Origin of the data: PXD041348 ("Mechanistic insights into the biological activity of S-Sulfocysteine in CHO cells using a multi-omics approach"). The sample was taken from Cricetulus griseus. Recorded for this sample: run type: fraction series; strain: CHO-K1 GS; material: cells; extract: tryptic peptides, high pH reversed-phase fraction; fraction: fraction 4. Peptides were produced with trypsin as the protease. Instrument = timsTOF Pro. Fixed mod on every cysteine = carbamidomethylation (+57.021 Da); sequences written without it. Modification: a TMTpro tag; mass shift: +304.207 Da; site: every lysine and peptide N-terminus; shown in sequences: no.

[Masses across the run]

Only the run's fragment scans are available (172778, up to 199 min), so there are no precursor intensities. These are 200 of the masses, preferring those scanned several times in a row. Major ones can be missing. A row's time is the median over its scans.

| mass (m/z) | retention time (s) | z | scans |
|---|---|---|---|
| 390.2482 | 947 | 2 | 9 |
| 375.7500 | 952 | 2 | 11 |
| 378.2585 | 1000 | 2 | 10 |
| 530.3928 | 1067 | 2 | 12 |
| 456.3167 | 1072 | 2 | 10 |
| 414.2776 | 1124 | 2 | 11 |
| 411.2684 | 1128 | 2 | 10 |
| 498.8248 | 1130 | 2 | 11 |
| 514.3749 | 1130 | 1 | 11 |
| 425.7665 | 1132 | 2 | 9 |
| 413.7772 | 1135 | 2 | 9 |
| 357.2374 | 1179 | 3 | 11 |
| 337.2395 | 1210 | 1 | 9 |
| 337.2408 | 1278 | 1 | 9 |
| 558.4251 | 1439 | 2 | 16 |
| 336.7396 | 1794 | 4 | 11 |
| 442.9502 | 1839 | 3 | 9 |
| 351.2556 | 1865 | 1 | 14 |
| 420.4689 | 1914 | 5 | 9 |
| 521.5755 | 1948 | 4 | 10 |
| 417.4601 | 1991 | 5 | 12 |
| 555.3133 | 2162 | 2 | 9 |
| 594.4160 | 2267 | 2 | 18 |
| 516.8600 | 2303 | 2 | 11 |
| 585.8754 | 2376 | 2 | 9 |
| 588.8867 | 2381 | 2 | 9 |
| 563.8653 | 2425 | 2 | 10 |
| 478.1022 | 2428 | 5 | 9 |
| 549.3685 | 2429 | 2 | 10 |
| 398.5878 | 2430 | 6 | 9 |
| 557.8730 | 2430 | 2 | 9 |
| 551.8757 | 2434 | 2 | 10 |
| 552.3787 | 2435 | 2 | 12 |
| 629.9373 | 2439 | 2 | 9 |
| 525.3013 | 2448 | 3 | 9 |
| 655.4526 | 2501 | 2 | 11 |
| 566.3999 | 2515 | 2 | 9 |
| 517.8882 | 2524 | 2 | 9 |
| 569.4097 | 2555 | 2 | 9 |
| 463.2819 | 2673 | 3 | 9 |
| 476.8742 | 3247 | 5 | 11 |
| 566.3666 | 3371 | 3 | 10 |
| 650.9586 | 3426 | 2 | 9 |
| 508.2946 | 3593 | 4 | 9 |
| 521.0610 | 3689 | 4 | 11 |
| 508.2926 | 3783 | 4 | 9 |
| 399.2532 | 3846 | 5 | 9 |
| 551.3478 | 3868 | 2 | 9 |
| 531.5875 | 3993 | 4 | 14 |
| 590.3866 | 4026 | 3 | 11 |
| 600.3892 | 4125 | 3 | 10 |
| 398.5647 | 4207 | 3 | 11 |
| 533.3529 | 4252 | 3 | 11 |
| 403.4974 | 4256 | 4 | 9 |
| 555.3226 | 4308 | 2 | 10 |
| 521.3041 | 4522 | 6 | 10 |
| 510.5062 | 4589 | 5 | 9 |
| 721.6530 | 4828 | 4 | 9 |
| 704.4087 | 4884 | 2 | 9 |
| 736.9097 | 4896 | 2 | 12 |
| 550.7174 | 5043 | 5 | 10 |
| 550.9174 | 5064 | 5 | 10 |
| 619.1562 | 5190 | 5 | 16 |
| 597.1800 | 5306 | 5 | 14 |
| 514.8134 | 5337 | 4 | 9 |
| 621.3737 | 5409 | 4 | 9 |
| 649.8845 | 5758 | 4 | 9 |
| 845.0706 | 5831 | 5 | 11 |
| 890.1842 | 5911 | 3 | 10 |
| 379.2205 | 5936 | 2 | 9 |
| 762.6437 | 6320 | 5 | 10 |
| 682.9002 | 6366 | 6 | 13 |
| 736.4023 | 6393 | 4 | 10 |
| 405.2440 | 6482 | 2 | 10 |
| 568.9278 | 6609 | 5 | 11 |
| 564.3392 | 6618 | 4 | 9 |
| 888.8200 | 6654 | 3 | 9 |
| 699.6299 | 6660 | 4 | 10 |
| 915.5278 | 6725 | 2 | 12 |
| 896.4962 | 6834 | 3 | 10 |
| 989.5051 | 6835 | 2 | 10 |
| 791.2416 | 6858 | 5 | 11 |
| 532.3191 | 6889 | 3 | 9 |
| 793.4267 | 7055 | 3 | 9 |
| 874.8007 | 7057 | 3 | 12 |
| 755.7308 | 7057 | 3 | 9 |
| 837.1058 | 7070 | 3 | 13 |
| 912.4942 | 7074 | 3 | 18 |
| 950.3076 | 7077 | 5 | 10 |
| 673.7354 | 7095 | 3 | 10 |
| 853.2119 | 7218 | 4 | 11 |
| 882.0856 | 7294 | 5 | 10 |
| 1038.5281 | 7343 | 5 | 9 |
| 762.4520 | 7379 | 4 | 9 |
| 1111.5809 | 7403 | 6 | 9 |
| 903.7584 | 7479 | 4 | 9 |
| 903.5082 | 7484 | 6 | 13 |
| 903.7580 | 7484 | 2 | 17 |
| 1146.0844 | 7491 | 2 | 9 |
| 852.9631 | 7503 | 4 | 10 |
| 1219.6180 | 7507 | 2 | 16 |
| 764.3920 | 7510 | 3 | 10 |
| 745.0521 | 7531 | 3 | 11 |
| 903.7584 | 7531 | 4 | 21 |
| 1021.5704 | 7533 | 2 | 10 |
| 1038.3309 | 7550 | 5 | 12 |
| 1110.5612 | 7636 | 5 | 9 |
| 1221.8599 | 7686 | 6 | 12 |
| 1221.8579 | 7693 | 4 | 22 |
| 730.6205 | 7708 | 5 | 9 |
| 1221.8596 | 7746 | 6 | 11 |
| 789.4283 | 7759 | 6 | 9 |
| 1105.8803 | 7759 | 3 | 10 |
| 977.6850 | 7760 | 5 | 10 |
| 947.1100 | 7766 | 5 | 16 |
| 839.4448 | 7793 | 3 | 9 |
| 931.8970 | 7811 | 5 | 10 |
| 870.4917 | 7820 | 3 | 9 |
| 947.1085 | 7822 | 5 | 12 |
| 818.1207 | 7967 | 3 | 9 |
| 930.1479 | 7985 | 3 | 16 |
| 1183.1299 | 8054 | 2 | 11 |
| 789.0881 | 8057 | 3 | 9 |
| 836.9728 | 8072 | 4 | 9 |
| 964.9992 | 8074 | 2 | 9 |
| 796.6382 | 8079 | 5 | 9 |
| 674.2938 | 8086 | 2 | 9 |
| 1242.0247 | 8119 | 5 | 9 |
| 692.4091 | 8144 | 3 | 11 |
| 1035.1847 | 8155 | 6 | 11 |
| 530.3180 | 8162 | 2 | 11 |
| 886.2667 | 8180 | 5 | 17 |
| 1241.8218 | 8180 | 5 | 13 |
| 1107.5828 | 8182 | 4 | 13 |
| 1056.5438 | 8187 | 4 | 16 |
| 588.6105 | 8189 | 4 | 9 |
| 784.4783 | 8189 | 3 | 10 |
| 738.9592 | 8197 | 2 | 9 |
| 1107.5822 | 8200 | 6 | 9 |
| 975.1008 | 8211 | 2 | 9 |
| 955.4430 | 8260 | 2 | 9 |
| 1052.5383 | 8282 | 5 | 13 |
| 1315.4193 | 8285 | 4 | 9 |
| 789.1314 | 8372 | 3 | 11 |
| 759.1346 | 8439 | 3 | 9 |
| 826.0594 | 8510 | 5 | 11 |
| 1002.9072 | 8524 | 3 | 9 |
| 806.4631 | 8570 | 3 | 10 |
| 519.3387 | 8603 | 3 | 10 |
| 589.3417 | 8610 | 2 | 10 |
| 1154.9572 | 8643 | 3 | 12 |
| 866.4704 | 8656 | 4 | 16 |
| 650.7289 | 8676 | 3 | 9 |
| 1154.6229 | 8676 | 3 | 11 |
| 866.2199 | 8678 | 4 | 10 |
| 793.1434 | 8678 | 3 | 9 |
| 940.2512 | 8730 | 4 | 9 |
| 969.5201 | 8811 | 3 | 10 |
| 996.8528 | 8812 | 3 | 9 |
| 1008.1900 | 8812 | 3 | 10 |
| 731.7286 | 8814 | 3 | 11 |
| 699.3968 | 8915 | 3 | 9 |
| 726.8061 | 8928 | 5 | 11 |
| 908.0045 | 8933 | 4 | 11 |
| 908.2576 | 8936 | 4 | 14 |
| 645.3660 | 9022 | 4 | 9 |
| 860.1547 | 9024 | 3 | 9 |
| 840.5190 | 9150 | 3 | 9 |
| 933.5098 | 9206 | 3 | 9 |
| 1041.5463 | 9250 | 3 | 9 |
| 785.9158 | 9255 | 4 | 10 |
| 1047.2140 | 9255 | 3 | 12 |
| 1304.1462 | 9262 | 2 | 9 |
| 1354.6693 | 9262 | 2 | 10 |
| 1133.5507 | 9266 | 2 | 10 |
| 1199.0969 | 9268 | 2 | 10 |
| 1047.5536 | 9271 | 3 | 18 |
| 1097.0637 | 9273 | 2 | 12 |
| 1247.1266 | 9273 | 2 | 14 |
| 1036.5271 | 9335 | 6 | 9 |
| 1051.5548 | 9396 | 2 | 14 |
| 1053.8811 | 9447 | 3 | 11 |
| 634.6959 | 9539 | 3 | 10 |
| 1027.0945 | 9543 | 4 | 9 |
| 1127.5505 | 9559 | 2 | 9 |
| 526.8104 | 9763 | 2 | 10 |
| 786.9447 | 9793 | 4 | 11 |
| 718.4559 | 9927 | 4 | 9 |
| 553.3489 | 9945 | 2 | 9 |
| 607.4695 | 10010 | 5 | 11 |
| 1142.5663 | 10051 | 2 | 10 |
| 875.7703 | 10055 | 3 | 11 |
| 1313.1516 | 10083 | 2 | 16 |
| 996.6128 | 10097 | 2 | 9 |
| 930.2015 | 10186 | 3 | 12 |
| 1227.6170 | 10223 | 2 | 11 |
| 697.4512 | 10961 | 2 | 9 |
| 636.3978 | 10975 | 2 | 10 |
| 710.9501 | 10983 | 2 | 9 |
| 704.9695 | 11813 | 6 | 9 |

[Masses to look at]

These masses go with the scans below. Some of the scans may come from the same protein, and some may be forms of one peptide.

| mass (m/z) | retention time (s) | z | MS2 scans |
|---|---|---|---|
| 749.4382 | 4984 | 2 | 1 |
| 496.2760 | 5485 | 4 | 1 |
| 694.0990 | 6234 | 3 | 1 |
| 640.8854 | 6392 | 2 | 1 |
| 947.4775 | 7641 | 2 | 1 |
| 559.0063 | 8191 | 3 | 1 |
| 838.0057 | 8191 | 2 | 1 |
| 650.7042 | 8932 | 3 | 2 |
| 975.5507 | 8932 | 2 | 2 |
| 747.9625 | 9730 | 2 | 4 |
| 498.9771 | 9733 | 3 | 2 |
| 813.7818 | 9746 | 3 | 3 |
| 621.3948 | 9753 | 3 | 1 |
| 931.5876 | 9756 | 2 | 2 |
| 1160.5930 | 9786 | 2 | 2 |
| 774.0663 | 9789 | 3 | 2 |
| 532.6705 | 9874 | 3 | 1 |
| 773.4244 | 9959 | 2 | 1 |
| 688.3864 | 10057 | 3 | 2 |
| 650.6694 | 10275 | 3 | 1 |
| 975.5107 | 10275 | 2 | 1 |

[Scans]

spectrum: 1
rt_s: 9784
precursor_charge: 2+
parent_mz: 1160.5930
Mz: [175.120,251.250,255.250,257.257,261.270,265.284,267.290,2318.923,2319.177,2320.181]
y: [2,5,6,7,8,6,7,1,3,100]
Leading candidate: LFGDSCPVTLSSFLTSER (0.60)
Peak identities: 175.120 = y1; 2320.181 = parent

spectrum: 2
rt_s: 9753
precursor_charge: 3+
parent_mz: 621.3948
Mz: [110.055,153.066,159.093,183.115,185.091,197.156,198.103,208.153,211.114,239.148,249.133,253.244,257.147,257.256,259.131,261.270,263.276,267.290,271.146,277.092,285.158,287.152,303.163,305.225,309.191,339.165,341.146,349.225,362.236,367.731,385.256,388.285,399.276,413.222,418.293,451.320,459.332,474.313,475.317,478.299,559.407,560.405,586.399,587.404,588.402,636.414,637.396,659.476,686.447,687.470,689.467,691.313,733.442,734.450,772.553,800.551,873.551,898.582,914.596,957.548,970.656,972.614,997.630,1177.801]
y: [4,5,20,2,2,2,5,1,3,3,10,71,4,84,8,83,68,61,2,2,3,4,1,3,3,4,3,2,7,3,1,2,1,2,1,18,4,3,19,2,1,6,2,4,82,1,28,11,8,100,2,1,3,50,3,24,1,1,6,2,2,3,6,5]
Leading candidate: GLLVINTLPWK (0.99)
Peak identities: 159.093 = immonium W; 362.236 = b1; 367.731 = y3(2+); 451.320 = y1; 475.317 = b2; 560.405 = a3; 588.402 = b3; 637.396 = y2; 659.476 = a4; 687.470 = b4; 734.450 = y3; 800.551 = b5; 914.596 = b6; 997.630 = b7-H2O

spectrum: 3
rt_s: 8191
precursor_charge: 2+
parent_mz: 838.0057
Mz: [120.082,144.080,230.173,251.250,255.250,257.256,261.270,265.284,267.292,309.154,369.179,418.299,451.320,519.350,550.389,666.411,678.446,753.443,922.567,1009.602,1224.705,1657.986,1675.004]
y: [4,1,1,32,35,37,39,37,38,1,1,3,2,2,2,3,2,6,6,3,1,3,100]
Leading candidate: LTFSPFQVK (0.90)
Peak identities: 120.082 = immonium F; 418.299 = b1; 451.320 = y1; 519.350 = b2; 550.389 = y2; 666.411 = b3; 678.446 = y3; 753.443 = b4; 922.567 = y5; 1009.602 = y6; 1224.705 = b8; 1675.004 = parent

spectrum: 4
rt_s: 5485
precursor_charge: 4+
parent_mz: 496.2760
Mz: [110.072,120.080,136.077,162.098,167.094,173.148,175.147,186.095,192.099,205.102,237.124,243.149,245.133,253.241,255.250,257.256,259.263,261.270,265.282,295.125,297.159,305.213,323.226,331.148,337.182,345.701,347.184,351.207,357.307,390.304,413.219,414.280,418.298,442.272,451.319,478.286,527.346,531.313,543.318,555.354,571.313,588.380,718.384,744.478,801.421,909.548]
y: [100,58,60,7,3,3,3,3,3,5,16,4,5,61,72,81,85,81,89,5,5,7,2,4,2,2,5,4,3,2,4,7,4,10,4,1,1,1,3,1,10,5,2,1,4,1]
Leading candidate: HEFTYALMPHK (0.95)
Peak identities: 110.072 = immonium H; 120.080 = immonium F; 136.077 = immonium Y; 305.213 = tag ion; 413.219 = int ALMP; 414.280 = a1; 442.272 = b1; 451.319 = y1; 543.318 = a2; 571.313 = b2; 588.380 = y2; 718.384 = b3; 801.421 = b4-H2O

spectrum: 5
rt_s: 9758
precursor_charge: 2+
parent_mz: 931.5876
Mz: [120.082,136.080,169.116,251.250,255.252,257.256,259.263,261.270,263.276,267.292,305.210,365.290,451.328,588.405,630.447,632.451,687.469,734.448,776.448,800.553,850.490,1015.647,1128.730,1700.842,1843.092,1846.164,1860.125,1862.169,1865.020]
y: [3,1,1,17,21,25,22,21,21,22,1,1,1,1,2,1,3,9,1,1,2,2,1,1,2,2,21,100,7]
The same neutral mass as scan 2, at another charge and at about the same time. The peaks in common include scan 2's b3, b4, b5, y1 and y3.
Leading candidate: GLLVINTLPWK (0.90)
Peak identities: 451.328 = y1; 588.405 = b3; 687.469 = b4; 734.448 = y3; 800.553 = b5; 1015.647 = b7; 1128.730 = b8; 1862.169 = parent

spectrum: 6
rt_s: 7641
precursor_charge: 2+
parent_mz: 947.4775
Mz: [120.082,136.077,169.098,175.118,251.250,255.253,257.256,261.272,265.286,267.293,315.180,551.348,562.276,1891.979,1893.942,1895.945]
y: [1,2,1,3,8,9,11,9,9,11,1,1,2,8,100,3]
Leading candidate: FVSPAYFTDCNLR (0.90)
Peak identities: 120.082 = immonium F; 136.077 = immonium Y; 175.118 = y1; 551.348 = b2; 562.276 = y4; 1893.942 = parent

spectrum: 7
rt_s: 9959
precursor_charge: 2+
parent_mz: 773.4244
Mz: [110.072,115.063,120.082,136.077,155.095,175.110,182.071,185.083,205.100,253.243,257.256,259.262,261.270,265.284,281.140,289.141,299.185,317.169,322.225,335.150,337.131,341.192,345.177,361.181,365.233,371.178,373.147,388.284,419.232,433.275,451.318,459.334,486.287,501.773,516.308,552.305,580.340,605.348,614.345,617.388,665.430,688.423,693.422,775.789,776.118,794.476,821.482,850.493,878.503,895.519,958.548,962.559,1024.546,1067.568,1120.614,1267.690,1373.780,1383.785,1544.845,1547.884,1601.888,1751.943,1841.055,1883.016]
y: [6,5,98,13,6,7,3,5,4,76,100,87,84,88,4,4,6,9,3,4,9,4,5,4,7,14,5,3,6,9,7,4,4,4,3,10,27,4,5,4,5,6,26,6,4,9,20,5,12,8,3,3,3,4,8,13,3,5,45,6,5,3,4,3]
Leading candidate: QFLQGQNFFL (0.75)
Peak identities: 120.082 = immonium F; 433.275 = b1; 580.340 = b2; 665.430 = a3; 693.422 = b3; 821.482 = b4; 878.503 = b5; 1120.614 = b7; 1267.690 = b8

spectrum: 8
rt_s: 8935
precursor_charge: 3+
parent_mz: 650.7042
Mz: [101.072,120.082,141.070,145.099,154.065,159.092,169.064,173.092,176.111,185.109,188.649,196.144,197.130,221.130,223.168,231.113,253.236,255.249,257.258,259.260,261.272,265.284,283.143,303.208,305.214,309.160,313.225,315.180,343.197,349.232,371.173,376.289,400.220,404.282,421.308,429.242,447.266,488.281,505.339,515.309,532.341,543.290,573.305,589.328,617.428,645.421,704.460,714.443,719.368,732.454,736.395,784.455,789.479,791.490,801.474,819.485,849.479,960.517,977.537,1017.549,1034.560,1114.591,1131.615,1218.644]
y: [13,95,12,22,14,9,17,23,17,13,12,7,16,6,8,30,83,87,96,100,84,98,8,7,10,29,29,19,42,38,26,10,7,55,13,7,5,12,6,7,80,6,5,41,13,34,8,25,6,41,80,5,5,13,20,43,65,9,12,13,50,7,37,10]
Leading candidate: VQLSSPGQLFTALER (0.99)
Peak identities: 101.072 = immonium Q; 120.082 = immonium F; 173.092 = int TA; 305.214 = tag ion; 376.289 = a1; 400.220 = y3-NH3; 404.282 = b1; 488.281 = y4; 515.309 = b2-NH3; 532.341 = b2; 543.290 = int PGQLF; 589.328 = y5; 617.428 = a3; 645.421 = b3; 704.460 = a4; 714.443 = b4-H2O; 719.368 = y6-NH3; 732.454 = b4; 736.395 = y6; 791.490 = a5; 801.474 = b5-H2O; 819.485 = b5; 849.479 = y7; 960.517 = y8-NH3; 977.537 = y8; 1034.560 = y9; 1114.591 = y10-NH3; 1131.615 = y10; 1218.644 = y11

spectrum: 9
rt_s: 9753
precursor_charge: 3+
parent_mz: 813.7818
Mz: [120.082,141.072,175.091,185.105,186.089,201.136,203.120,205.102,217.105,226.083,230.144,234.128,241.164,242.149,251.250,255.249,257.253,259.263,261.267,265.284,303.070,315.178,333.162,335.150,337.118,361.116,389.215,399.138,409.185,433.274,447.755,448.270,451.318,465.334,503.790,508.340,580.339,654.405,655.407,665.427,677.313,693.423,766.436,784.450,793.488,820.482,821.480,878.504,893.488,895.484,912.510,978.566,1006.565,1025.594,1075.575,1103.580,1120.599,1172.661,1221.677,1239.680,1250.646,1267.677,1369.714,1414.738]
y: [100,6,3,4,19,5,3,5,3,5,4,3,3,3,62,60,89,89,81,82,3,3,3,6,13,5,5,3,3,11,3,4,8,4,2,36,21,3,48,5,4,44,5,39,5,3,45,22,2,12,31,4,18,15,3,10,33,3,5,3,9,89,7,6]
Leading candidate: QFLQGQNFFLQEFGK (0.99)
Peak identities: 120.082 = immonium F; 242.149 = int LQ; 389.215 = int FLQ; 409.185 = int NFF; 433.274 = b1; 447.755 = y5-H2O(2+); 451.318 = y1; 508.340 = y2; 580.339 = b2; 655.407 = y3; 665.427 = a3; 693.423 = b3; 766.436 = y4-H2O; 784.450 = y4; 793.488 = a4; 821.480 = b4; 878.504 = b5; 895.484 = y5-NH3; 912.510 = y5; 978.566 = a6; 1006.565 = b6; 1025.594 = y6; 1103.580 = b7-NH3; 1120.599 = b7; 1172.661 = y7; 1239.680 = a8; 1250.646 = b8-NH3; 1267.677 = b8; 1414.738 = b9

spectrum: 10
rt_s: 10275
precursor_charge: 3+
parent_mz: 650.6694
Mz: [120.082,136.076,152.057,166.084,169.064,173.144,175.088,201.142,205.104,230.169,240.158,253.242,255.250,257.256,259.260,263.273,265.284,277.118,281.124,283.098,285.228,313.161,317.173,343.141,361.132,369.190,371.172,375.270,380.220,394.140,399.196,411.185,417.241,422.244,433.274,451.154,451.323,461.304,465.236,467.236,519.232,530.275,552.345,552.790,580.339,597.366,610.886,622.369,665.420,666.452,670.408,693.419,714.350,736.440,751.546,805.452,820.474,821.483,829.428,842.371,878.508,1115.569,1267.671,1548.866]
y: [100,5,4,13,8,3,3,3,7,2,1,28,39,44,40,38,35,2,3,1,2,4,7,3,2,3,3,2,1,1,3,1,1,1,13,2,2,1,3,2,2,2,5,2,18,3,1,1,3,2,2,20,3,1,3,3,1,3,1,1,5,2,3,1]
Against scan 9, this peptide measures about 489.34 Da lighter. The peaks in common include scan 9's b1, b2, b3, b4, b5 and b8.
Leading candidate: QFLQGQNFFLQEF (0.99)
Peak identities: 120.082 = immonium F; 166.084 = y1; 277.118 = y2-H2O; 433.274 = b1; 552.345 = a2; 580.339 = b2; 665.420 = a3; 693.419 = b3; 821.483 = b4; 878.508 = b5; 1267.671 = b8

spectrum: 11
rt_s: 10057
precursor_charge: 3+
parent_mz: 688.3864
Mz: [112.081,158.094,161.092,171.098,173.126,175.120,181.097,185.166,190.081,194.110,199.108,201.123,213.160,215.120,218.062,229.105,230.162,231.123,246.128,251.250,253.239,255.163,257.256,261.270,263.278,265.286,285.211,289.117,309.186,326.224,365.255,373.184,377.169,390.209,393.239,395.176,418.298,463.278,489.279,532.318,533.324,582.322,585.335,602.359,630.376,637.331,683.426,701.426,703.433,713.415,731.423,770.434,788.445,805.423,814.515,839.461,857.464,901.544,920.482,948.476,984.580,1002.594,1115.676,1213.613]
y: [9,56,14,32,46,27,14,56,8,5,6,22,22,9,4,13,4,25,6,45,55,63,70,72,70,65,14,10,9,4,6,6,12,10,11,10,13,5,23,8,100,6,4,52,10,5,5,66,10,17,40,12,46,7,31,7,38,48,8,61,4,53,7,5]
Leading candidate: LDPTGCLTSLVLVASGR (0.99)
Peak identities: 158.094 = y1-NH3; 175.120 = y1; 181.097 = int PT-H2O; 185.166 = int LV-CO; 199.108 = int PT; 201.123 = int SL; 213.160 = int LV; 373.184 = y4-NH3; 390.209 = y4; 418.298 = b1; 489.279 = y5; 533.324 = b2; 585.335 = y6-NH3; 602.359 = y6; 630.376 = b3; 701.426 = y7; 703.433 = a4; 713.415 = b4-H2O; 731.423 = b4; 770.434 = b5-H2O; 788.445 = b5; 814.515 = y8; 901.544 = y9; 920.482 = a6; 948.476 = b6; 984.580 = y10-H2O; 1002.594 = y10; 1115.676 = y11

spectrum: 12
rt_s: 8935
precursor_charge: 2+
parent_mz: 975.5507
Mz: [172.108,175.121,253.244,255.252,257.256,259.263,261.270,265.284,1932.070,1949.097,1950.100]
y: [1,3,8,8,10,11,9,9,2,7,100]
Leading candidate: VQLSSPGQLFTALER (0.60)
Peak identities: 175.121 = y1; 1950.100 = parent

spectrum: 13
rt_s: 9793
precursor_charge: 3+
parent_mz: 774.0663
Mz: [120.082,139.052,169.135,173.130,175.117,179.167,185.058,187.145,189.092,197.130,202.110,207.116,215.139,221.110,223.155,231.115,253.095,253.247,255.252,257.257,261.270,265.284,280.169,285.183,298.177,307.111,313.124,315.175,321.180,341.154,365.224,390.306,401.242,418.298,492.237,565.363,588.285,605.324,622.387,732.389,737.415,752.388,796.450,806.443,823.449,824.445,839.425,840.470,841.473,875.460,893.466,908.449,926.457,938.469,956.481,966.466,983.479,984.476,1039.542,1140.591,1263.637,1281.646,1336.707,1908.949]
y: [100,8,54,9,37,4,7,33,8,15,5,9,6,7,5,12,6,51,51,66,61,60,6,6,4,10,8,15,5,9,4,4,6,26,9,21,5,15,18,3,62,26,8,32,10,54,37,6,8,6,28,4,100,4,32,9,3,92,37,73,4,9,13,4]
Leading candidate: LFGDSCPVTLSSFLTSER (0.99)
Peak identities: 120.082 = immonium F; 169.135 = int PV-CO; 175.117 = y1; 187.145 = int TL-CO; 197.130 = int PV; 215.139 = int TL; 298.177 = int PVT; 390.306 = a1; 401.242 = int VTLS; 418.298 = b1; 492.237 = y4; 565.363 = b2; 605.324 = y5; 622.387 = b3; 737.415 = b4; 752.388 = y6; 796.450 = a5; 806.443 = b5-H2O; 824.445 = b5; 839.425 = y7; 908.449 = y8-H2O; 926.457 = y8; 956.481 = a6; 966.466 = b6-H2O; 984.476 = b6; 1039.542 = y9; 1140.591 = y10; 1263.637 = b9-H2O; 1281.646 = b9; 1336.707 = y12

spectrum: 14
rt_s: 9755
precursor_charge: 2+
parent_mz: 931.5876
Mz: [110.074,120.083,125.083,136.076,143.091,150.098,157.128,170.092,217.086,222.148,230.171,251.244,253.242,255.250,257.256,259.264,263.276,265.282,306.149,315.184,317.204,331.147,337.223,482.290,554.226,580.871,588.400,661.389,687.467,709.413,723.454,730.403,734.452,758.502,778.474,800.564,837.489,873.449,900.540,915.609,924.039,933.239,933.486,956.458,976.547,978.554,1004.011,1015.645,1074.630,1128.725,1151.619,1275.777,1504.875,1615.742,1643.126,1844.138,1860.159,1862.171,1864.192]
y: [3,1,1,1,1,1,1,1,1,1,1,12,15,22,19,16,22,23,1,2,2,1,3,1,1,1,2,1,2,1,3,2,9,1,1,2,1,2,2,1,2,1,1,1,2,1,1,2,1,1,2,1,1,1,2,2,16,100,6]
The same precursor as scan 5 and at about the same time. Recurring here: scan 5's b3, b4, b5, b7, b8 and y3.
Leading candidate: GLLVINTLPWK (0.90)
Peak identities: 588.400 = b3; 687.467 = b4; 734.452 = y3; 800.564 = b5; 1015.645 = b7; 1128.725 = b8; 1862.171 = parent

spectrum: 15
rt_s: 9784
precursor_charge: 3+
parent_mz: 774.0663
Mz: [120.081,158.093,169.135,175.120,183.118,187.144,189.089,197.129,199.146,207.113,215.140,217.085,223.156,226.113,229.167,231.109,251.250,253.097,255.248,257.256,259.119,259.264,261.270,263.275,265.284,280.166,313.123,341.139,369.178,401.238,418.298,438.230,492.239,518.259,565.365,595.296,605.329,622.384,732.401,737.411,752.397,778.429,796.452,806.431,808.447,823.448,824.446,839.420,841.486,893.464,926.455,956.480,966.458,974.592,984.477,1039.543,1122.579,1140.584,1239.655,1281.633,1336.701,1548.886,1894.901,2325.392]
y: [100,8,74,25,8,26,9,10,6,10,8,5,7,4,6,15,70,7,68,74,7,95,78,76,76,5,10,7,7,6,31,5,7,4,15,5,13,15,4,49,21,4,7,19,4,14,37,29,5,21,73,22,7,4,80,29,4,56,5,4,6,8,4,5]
The same precursor as scan 13 and at about the same time. Shared peaks include scan 13's y4, y5, y6, y7, y8, y9, y10 and y12.
Leading candidate: LFGDSCPVTLSSFLTSER (0.99)
Peak identities: 120.081 = immonium F; 158.093 = y1-NH3; 169.135 = int PV-CO; 175.120 = y1; 187.144 = int TL-CO; 197.129 = int PV; 215.140 = int TL; 401.238 = int VTLS; 418.298 = b1; 492.239 = y4; 565.365 = b2; 605.329 = y5; 622.384 = b3; 737.411 = b4; 752.397 = y6; 796.452 = a5; 806.431 = b5-H2O; 824.446 = b5; 839.420 = y7; 926.455 = y8; 956.480 = a6; 966.458 = b6-H2O; 984.477 = b6; 1039.543 = y9; 1122.579 = y10-H2O; 1140.584 = y10; 1239.655 = y11; 1281.633 = b9; 1336.701 = y12

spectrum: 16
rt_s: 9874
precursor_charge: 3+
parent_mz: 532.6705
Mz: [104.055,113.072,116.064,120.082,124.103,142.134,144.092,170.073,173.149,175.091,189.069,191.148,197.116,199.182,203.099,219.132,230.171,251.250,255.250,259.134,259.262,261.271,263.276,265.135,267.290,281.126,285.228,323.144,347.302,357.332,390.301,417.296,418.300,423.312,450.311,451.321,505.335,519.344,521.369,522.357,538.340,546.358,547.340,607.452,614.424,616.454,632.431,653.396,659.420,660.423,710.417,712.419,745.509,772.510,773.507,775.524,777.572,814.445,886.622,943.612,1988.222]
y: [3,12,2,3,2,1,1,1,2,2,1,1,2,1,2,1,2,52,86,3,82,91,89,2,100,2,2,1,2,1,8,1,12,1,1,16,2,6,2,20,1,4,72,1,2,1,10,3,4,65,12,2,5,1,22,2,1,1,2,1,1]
Leading candidate: LELLLGMAK (0.99)
Peak identities: 390.301 = a1; 418.300 = b1; 451.321 = y1; 519.344 = a2; 522.357 = y2; 547.340 = b2; 632.431 = a3; 653.396 = y3; 660.423 = b3; 710.417 = y4; 745.509 = a4; 773.507 = b4; 943.612 = b6

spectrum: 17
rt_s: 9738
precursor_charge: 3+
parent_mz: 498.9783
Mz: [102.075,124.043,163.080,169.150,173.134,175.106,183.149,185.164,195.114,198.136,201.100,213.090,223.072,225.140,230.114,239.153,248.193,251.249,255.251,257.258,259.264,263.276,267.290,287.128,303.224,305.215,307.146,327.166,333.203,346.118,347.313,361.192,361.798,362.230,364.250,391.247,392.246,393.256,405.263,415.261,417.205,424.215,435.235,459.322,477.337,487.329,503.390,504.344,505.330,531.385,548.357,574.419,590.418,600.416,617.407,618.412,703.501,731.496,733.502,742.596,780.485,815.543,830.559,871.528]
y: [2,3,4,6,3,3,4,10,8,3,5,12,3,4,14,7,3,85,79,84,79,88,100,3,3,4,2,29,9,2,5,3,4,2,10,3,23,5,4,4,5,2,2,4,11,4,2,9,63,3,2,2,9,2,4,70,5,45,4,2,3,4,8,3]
Leading candidate: SLLLVLQPPPN (0.99)
Peak identities: 213.090 = y2-NH3; 230.114 = y2; 305.215 = tag ion; 327.166 = y3; 364.250 = a1; 392.246 = b1; 424.215 = y4; 477.337 = a2; 505.330 = b2; 590.418 = a3; 618.412 = b3; 703.501 = a4; 731.496 = b4; 830.559 = b5

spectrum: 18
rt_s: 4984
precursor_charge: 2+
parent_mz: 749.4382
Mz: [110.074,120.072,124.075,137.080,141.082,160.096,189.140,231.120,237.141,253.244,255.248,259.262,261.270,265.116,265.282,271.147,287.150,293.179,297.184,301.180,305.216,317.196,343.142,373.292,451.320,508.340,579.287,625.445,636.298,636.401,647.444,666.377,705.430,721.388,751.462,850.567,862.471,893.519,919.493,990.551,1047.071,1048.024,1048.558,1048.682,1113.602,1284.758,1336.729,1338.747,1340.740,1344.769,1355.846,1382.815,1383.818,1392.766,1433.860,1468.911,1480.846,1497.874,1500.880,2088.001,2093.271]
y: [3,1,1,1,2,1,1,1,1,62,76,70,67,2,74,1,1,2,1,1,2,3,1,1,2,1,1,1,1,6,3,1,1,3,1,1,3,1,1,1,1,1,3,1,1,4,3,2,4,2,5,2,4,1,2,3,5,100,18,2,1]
Leading candidate: CNGLLGAGK (0.70)
Peak identities: 305.216 = tag ion; 451.320 = y1; 508.340 = y2; 579.287 = b2; 636.298 = b3; 636.401 = y4; 862.471 = b5; 919.493 = b6; 990.551 = b7; 1497.874 = parent

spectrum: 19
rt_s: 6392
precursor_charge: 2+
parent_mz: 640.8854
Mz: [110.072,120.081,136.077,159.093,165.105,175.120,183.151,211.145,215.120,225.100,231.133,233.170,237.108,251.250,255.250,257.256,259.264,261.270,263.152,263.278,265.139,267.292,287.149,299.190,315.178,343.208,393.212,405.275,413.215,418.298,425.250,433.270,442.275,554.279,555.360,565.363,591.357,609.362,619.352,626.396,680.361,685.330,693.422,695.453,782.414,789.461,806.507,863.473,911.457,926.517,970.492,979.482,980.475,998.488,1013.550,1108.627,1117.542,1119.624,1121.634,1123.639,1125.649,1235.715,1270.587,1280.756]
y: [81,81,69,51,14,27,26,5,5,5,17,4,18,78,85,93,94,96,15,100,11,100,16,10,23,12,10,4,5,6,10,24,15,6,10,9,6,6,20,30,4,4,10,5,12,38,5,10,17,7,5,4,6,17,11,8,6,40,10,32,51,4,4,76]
Leading candidate: LFQLTQAR (0.90)
Peak identities: 120.081 = immonium F; 175.120 = y1; 418.298 = b1; 565.363 = b2; 693.422 = b3; 806.507 = b4; 863.473 = y7; 1280.756 = parent

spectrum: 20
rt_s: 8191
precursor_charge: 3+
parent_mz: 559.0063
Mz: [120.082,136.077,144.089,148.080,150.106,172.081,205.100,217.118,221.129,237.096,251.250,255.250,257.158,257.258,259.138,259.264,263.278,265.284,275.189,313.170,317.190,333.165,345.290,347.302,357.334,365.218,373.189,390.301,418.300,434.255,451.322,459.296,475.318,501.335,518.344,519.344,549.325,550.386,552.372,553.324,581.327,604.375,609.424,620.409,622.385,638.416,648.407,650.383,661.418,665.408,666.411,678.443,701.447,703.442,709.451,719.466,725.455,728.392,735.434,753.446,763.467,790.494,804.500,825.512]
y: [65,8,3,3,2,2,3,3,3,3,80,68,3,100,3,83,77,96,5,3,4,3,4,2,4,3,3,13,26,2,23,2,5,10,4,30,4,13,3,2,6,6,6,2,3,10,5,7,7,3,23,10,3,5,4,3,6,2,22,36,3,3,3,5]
Same neutral mass as scan 3, at another charge and at about the same time. Shared peaks include scan 3's b1, b2, b3, b4, y1, y2 and y3.
Leading candidate: LTFSPFQVK (0.99)
Peak identities: 120.082 = immonium F; 390.301 = a1; 418.300 = b1; 451.322 = y1; 501.335 = b2-H2O; 519.344 = b2; 550.386 = y2; 553.324 = parent-NH3(3+); 638.416 = a3; 648.407 = b3-H2O; 661.418 = y3-NH3; 666.411 = b3; 678.443 = y3; 735.434 = b4-H2O; 753.446 = b4; 825.512 = y4

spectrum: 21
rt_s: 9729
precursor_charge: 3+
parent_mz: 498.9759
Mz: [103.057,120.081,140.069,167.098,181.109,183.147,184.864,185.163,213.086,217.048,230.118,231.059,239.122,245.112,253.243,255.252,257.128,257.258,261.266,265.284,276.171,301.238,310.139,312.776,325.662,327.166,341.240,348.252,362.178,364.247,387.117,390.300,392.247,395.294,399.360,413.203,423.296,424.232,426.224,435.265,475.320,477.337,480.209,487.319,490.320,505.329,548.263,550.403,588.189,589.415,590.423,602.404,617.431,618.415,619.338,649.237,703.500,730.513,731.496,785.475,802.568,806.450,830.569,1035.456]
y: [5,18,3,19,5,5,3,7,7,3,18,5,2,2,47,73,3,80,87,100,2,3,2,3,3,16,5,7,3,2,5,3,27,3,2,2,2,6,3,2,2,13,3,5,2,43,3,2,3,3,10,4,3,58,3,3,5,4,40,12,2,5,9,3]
The same precursor as scan 17 and at about the same time. Shared peaks include that scan's b1, b2, b3, b4, b5 and y3.
Leading candidate: SLLLVLQPPPN (0.99)
Peak identities: 213.086 = y2-NH3; 310.139 = y3-NH3; 327.166 = y3; 364.247 = a1; 392.247 = b1; 477.337 = a2; 487.319 = b2-H2O; 505.329 = b2; 590.423 = a3; 618.415 = b3; 703.500 = a4; 731.496 = b4; 802.568 = a5; 830.569 = b5

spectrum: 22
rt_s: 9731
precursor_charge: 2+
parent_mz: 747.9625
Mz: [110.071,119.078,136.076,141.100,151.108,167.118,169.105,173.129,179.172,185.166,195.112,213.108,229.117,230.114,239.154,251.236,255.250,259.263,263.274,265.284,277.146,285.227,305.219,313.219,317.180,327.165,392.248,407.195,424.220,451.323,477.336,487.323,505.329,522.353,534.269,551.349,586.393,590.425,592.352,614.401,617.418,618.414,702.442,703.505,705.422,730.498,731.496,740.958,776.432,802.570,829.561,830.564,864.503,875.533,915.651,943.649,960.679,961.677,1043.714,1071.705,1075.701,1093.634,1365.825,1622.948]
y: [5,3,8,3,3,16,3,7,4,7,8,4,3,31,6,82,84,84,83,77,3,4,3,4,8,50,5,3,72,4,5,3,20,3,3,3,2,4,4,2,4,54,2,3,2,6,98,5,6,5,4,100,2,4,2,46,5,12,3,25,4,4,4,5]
Same neutral mass as scan 17, in a different charge state and at about the same time. The peaks in common include that scan's b1, b2, b3, b4, b5, y2, y3 and y4.
Leading candidate: SLLLVLQPPPN (0.99)
Peak identities: 167.118 = int PP-CO; 195.112 = int PP; 230.114 = y2; 327.165 = y3; 392.248 = b1; 407.195 = y4-NH3; 424.220 = y4; 477.336 = a2; 487.323 = b2-H2O; 505.329 = b2; 618.414 = b3; 703.505 = a4; 731.496 = b4; 802.570 = a5; 830.564 = b5; 915.651 = a6; 943.649 = b6; 1043.714 = a7; 1071.705 = b7

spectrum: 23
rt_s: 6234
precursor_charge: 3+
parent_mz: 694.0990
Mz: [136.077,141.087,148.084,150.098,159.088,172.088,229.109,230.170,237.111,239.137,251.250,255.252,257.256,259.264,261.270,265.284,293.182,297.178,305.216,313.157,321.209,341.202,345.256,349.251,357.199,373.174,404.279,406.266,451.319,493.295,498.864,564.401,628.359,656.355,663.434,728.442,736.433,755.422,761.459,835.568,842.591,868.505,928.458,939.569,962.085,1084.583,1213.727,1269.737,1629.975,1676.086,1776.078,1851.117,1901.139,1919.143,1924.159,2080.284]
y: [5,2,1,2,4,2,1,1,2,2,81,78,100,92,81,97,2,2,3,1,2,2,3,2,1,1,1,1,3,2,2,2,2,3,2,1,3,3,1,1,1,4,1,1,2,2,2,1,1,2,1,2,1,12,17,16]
Leading candidate: TSYVLTDKLK (0.90)
Peak identities: 136.077 = immonium Y; 305.216 = tag ion; 406.266 = b1; 451.319 = y1; 493.295 = b2; 498.864 = y3(2+); 564.401 = y2; 628.359 = a3; 656.355 = b3; 663.434 = y6(2+); 755.422 = b4; 868.505 = b5; 1084.583 = b7; 1629.975 = b9; 2080.284 = parent

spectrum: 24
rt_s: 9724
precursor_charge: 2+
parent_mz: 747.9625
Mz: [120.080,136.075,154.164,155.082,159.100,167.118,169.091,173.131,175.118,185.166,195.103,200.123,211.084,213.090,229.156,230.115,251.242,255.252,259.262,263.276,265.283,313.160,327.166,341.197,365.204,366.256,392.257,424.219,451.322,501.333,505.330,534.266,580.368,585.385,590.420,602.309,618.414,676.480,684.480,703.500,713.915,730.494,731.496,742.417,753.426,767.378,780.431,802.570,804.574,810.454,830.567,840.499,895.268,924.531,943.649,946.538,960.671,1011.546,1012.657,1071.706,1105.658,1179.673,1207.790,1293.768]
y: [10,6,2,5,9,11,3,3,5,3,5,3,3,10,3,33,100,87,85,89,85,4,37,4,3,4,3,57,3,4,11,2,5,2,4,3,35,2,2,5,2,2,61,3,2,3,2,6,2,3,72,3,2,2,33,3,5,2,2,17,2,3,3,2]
Same precursor as scan 22 and at about the same time. The peaks in common include scan 22's b3, b4, b5, b6, b7, y2, y3 and y4.
Leading candidate: SLLLVLQPPPN (0.99)
Peak identities: 230.115 = y2; 327.166 = y3; 424.219 = y4; 505.330 = b2; 590.420 = a3; 618.414 = b3; 703.500 = a4; 731.496 = b4; 802.570 = a5; 830.567 = b5; 943.649 = b6; 1071.706 = b7

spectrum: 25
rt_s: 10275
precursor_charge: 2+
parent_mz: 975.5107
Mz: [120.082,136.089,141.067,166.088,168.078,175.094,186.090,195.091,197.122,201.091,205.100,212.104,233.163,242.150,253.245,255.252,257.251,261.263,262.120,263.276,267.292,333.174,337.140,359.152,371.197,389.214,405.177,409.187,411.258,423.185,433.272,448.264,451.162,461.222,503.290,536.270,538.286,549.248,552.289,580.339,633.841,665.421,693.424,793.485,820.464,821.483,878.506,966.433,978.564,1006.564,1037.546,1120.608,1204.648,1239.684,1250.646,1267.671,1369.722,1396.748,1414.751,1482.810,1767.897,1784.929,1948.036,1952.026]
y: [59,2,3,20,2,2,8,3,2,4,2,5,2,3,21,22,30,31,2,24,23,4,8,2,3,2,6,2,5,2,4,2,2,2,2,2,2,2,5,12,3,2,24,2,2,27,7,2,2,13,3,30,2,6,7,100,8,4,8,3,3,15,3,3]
The same neutral mass as scan 10, in a different charge state and at about the same time. Shared peaks include that scan's b1, b2, b3, b4, b5, b8 and y1.
Leading candidate: QFLQGQNFFLQEF (0.99)
Peak identities: 120.082 = immonium F; 166.088 = y1; 242.150 = int LQ; 262.120 = int NF; 405.177 = y3-H2O; 409.187 = int NFF; 423.185 = y3; 433.272 = b1; 536.270 = y4; 580.339 = b2; 665.421 = a3; 693.424 = b3; 793.485 = a4; 821.483 = b4; 878.506 = b5; 978.564 = a6; 1006.564 = b6; 1120.608 = b7; 1239.684 = a8; 1250.646 = b8-NH3; 1267.671 = b8; 1396.748 = b9-H2O; 1414.751 = b9; 1767.897 = b12-NH3; 1784.929 = b12

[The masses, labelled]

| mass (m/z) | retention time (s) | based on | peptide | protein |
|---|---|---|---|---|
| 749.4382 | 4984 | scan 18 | CNGLLGAGK (uncertain) | alpha-mannosidase (G3H0F1), if the peptide is right |
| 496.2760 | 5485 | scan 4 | HEFTYALMPHK | alpha-mannosidase (G3H0F1) |
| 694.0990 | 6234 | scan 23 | TSYVLTDKLK | alpha-mannosidase (G3H0F1) |
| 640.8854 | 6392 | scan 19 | LFQLTQAR | alpha-mannosidase (G3H0F1) |
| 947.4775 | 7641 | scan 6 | FVSPAYFTDCNLR | alpha-mannosidase (G3H0F1) |
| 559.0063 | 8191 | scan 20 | LTFSPFQVK | alpha-mannosidase (G3H0F1) |
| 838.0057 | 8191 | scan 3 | LTFSPFQVK | alpha-mannosidase (G3H0F1) |
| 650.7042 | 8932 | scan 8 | VQLSSPGQLFTALER | alpha-mannosidase (G3H0F1) |
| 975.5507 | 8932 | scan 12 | VQLSSPGQLFTALER (uncertain) | alpha-mannosidase (G3H0F1), if the peptide is right |
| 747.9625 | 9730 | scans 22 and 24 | SLLLVLQPPPN | alpha-mannosidase (G3H0F1) |
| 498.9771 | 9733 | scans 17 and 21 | SLLLVLQPPPN | alpha-mannosidase (G3H0F1) |
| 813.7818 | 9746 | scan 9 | QFLQGQNFFLQEFGK | alpha-mannosidase (G3H0F1) |
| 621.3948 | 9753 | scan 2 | GLLVINTLPWK | alpha-mannosidase (G3H0F1) |
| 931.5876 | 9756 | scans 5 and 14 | GLLVINTLPWK | alpha-mannosidase (G3H0F1) |
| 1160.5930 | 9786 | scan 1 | LFGDSCPVTLSSFLTSER (uncertain) | alpha-mannosidase (G3H0F1), if the peptide is right |
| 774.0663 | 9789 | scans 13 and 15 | LFGDSCPVTLSSFLTSER | alpha-mannosidase (G3H0F1) |
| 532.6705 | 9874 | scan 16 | LELLLGMAK | alpha-mannosidase (G3H0F1) |
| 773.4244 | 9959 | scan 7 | QFLQGQNFFL (uncertain) | alpha-mannosidase (G3H0F1), if the peptide is right |
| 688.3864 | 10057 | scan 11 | LDPTGCLTSLVLVASGR | alpha-mannosidase (G3H0F1) |
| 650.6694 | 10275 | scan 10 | QFLQGQNFFLQEF | alpha-mannosidase (G3H0F1) |
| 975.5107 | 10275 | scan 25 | QFLQGQNFFLQEF | alpha-mannosidase (G3H0F1) |

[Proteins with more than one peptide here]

- Scans 2, 3, 4, 5, 6, 8, 9, 10, 11, 13, 14, 15, 16, 17, 19, 20, 21, 22, 23, 24 and 25: 13 peptides of alpha-mannosidase (I79_003606, G3H0F1). These scans cover residues 47-59, 62-79, 152-161, 196-203, 218-226, 375-389, 514-528, 649-659, 724-740, 928-938 and 1074-1093 of its 1093 residues. Scans 1, 7, 12 and 18 may belong here too.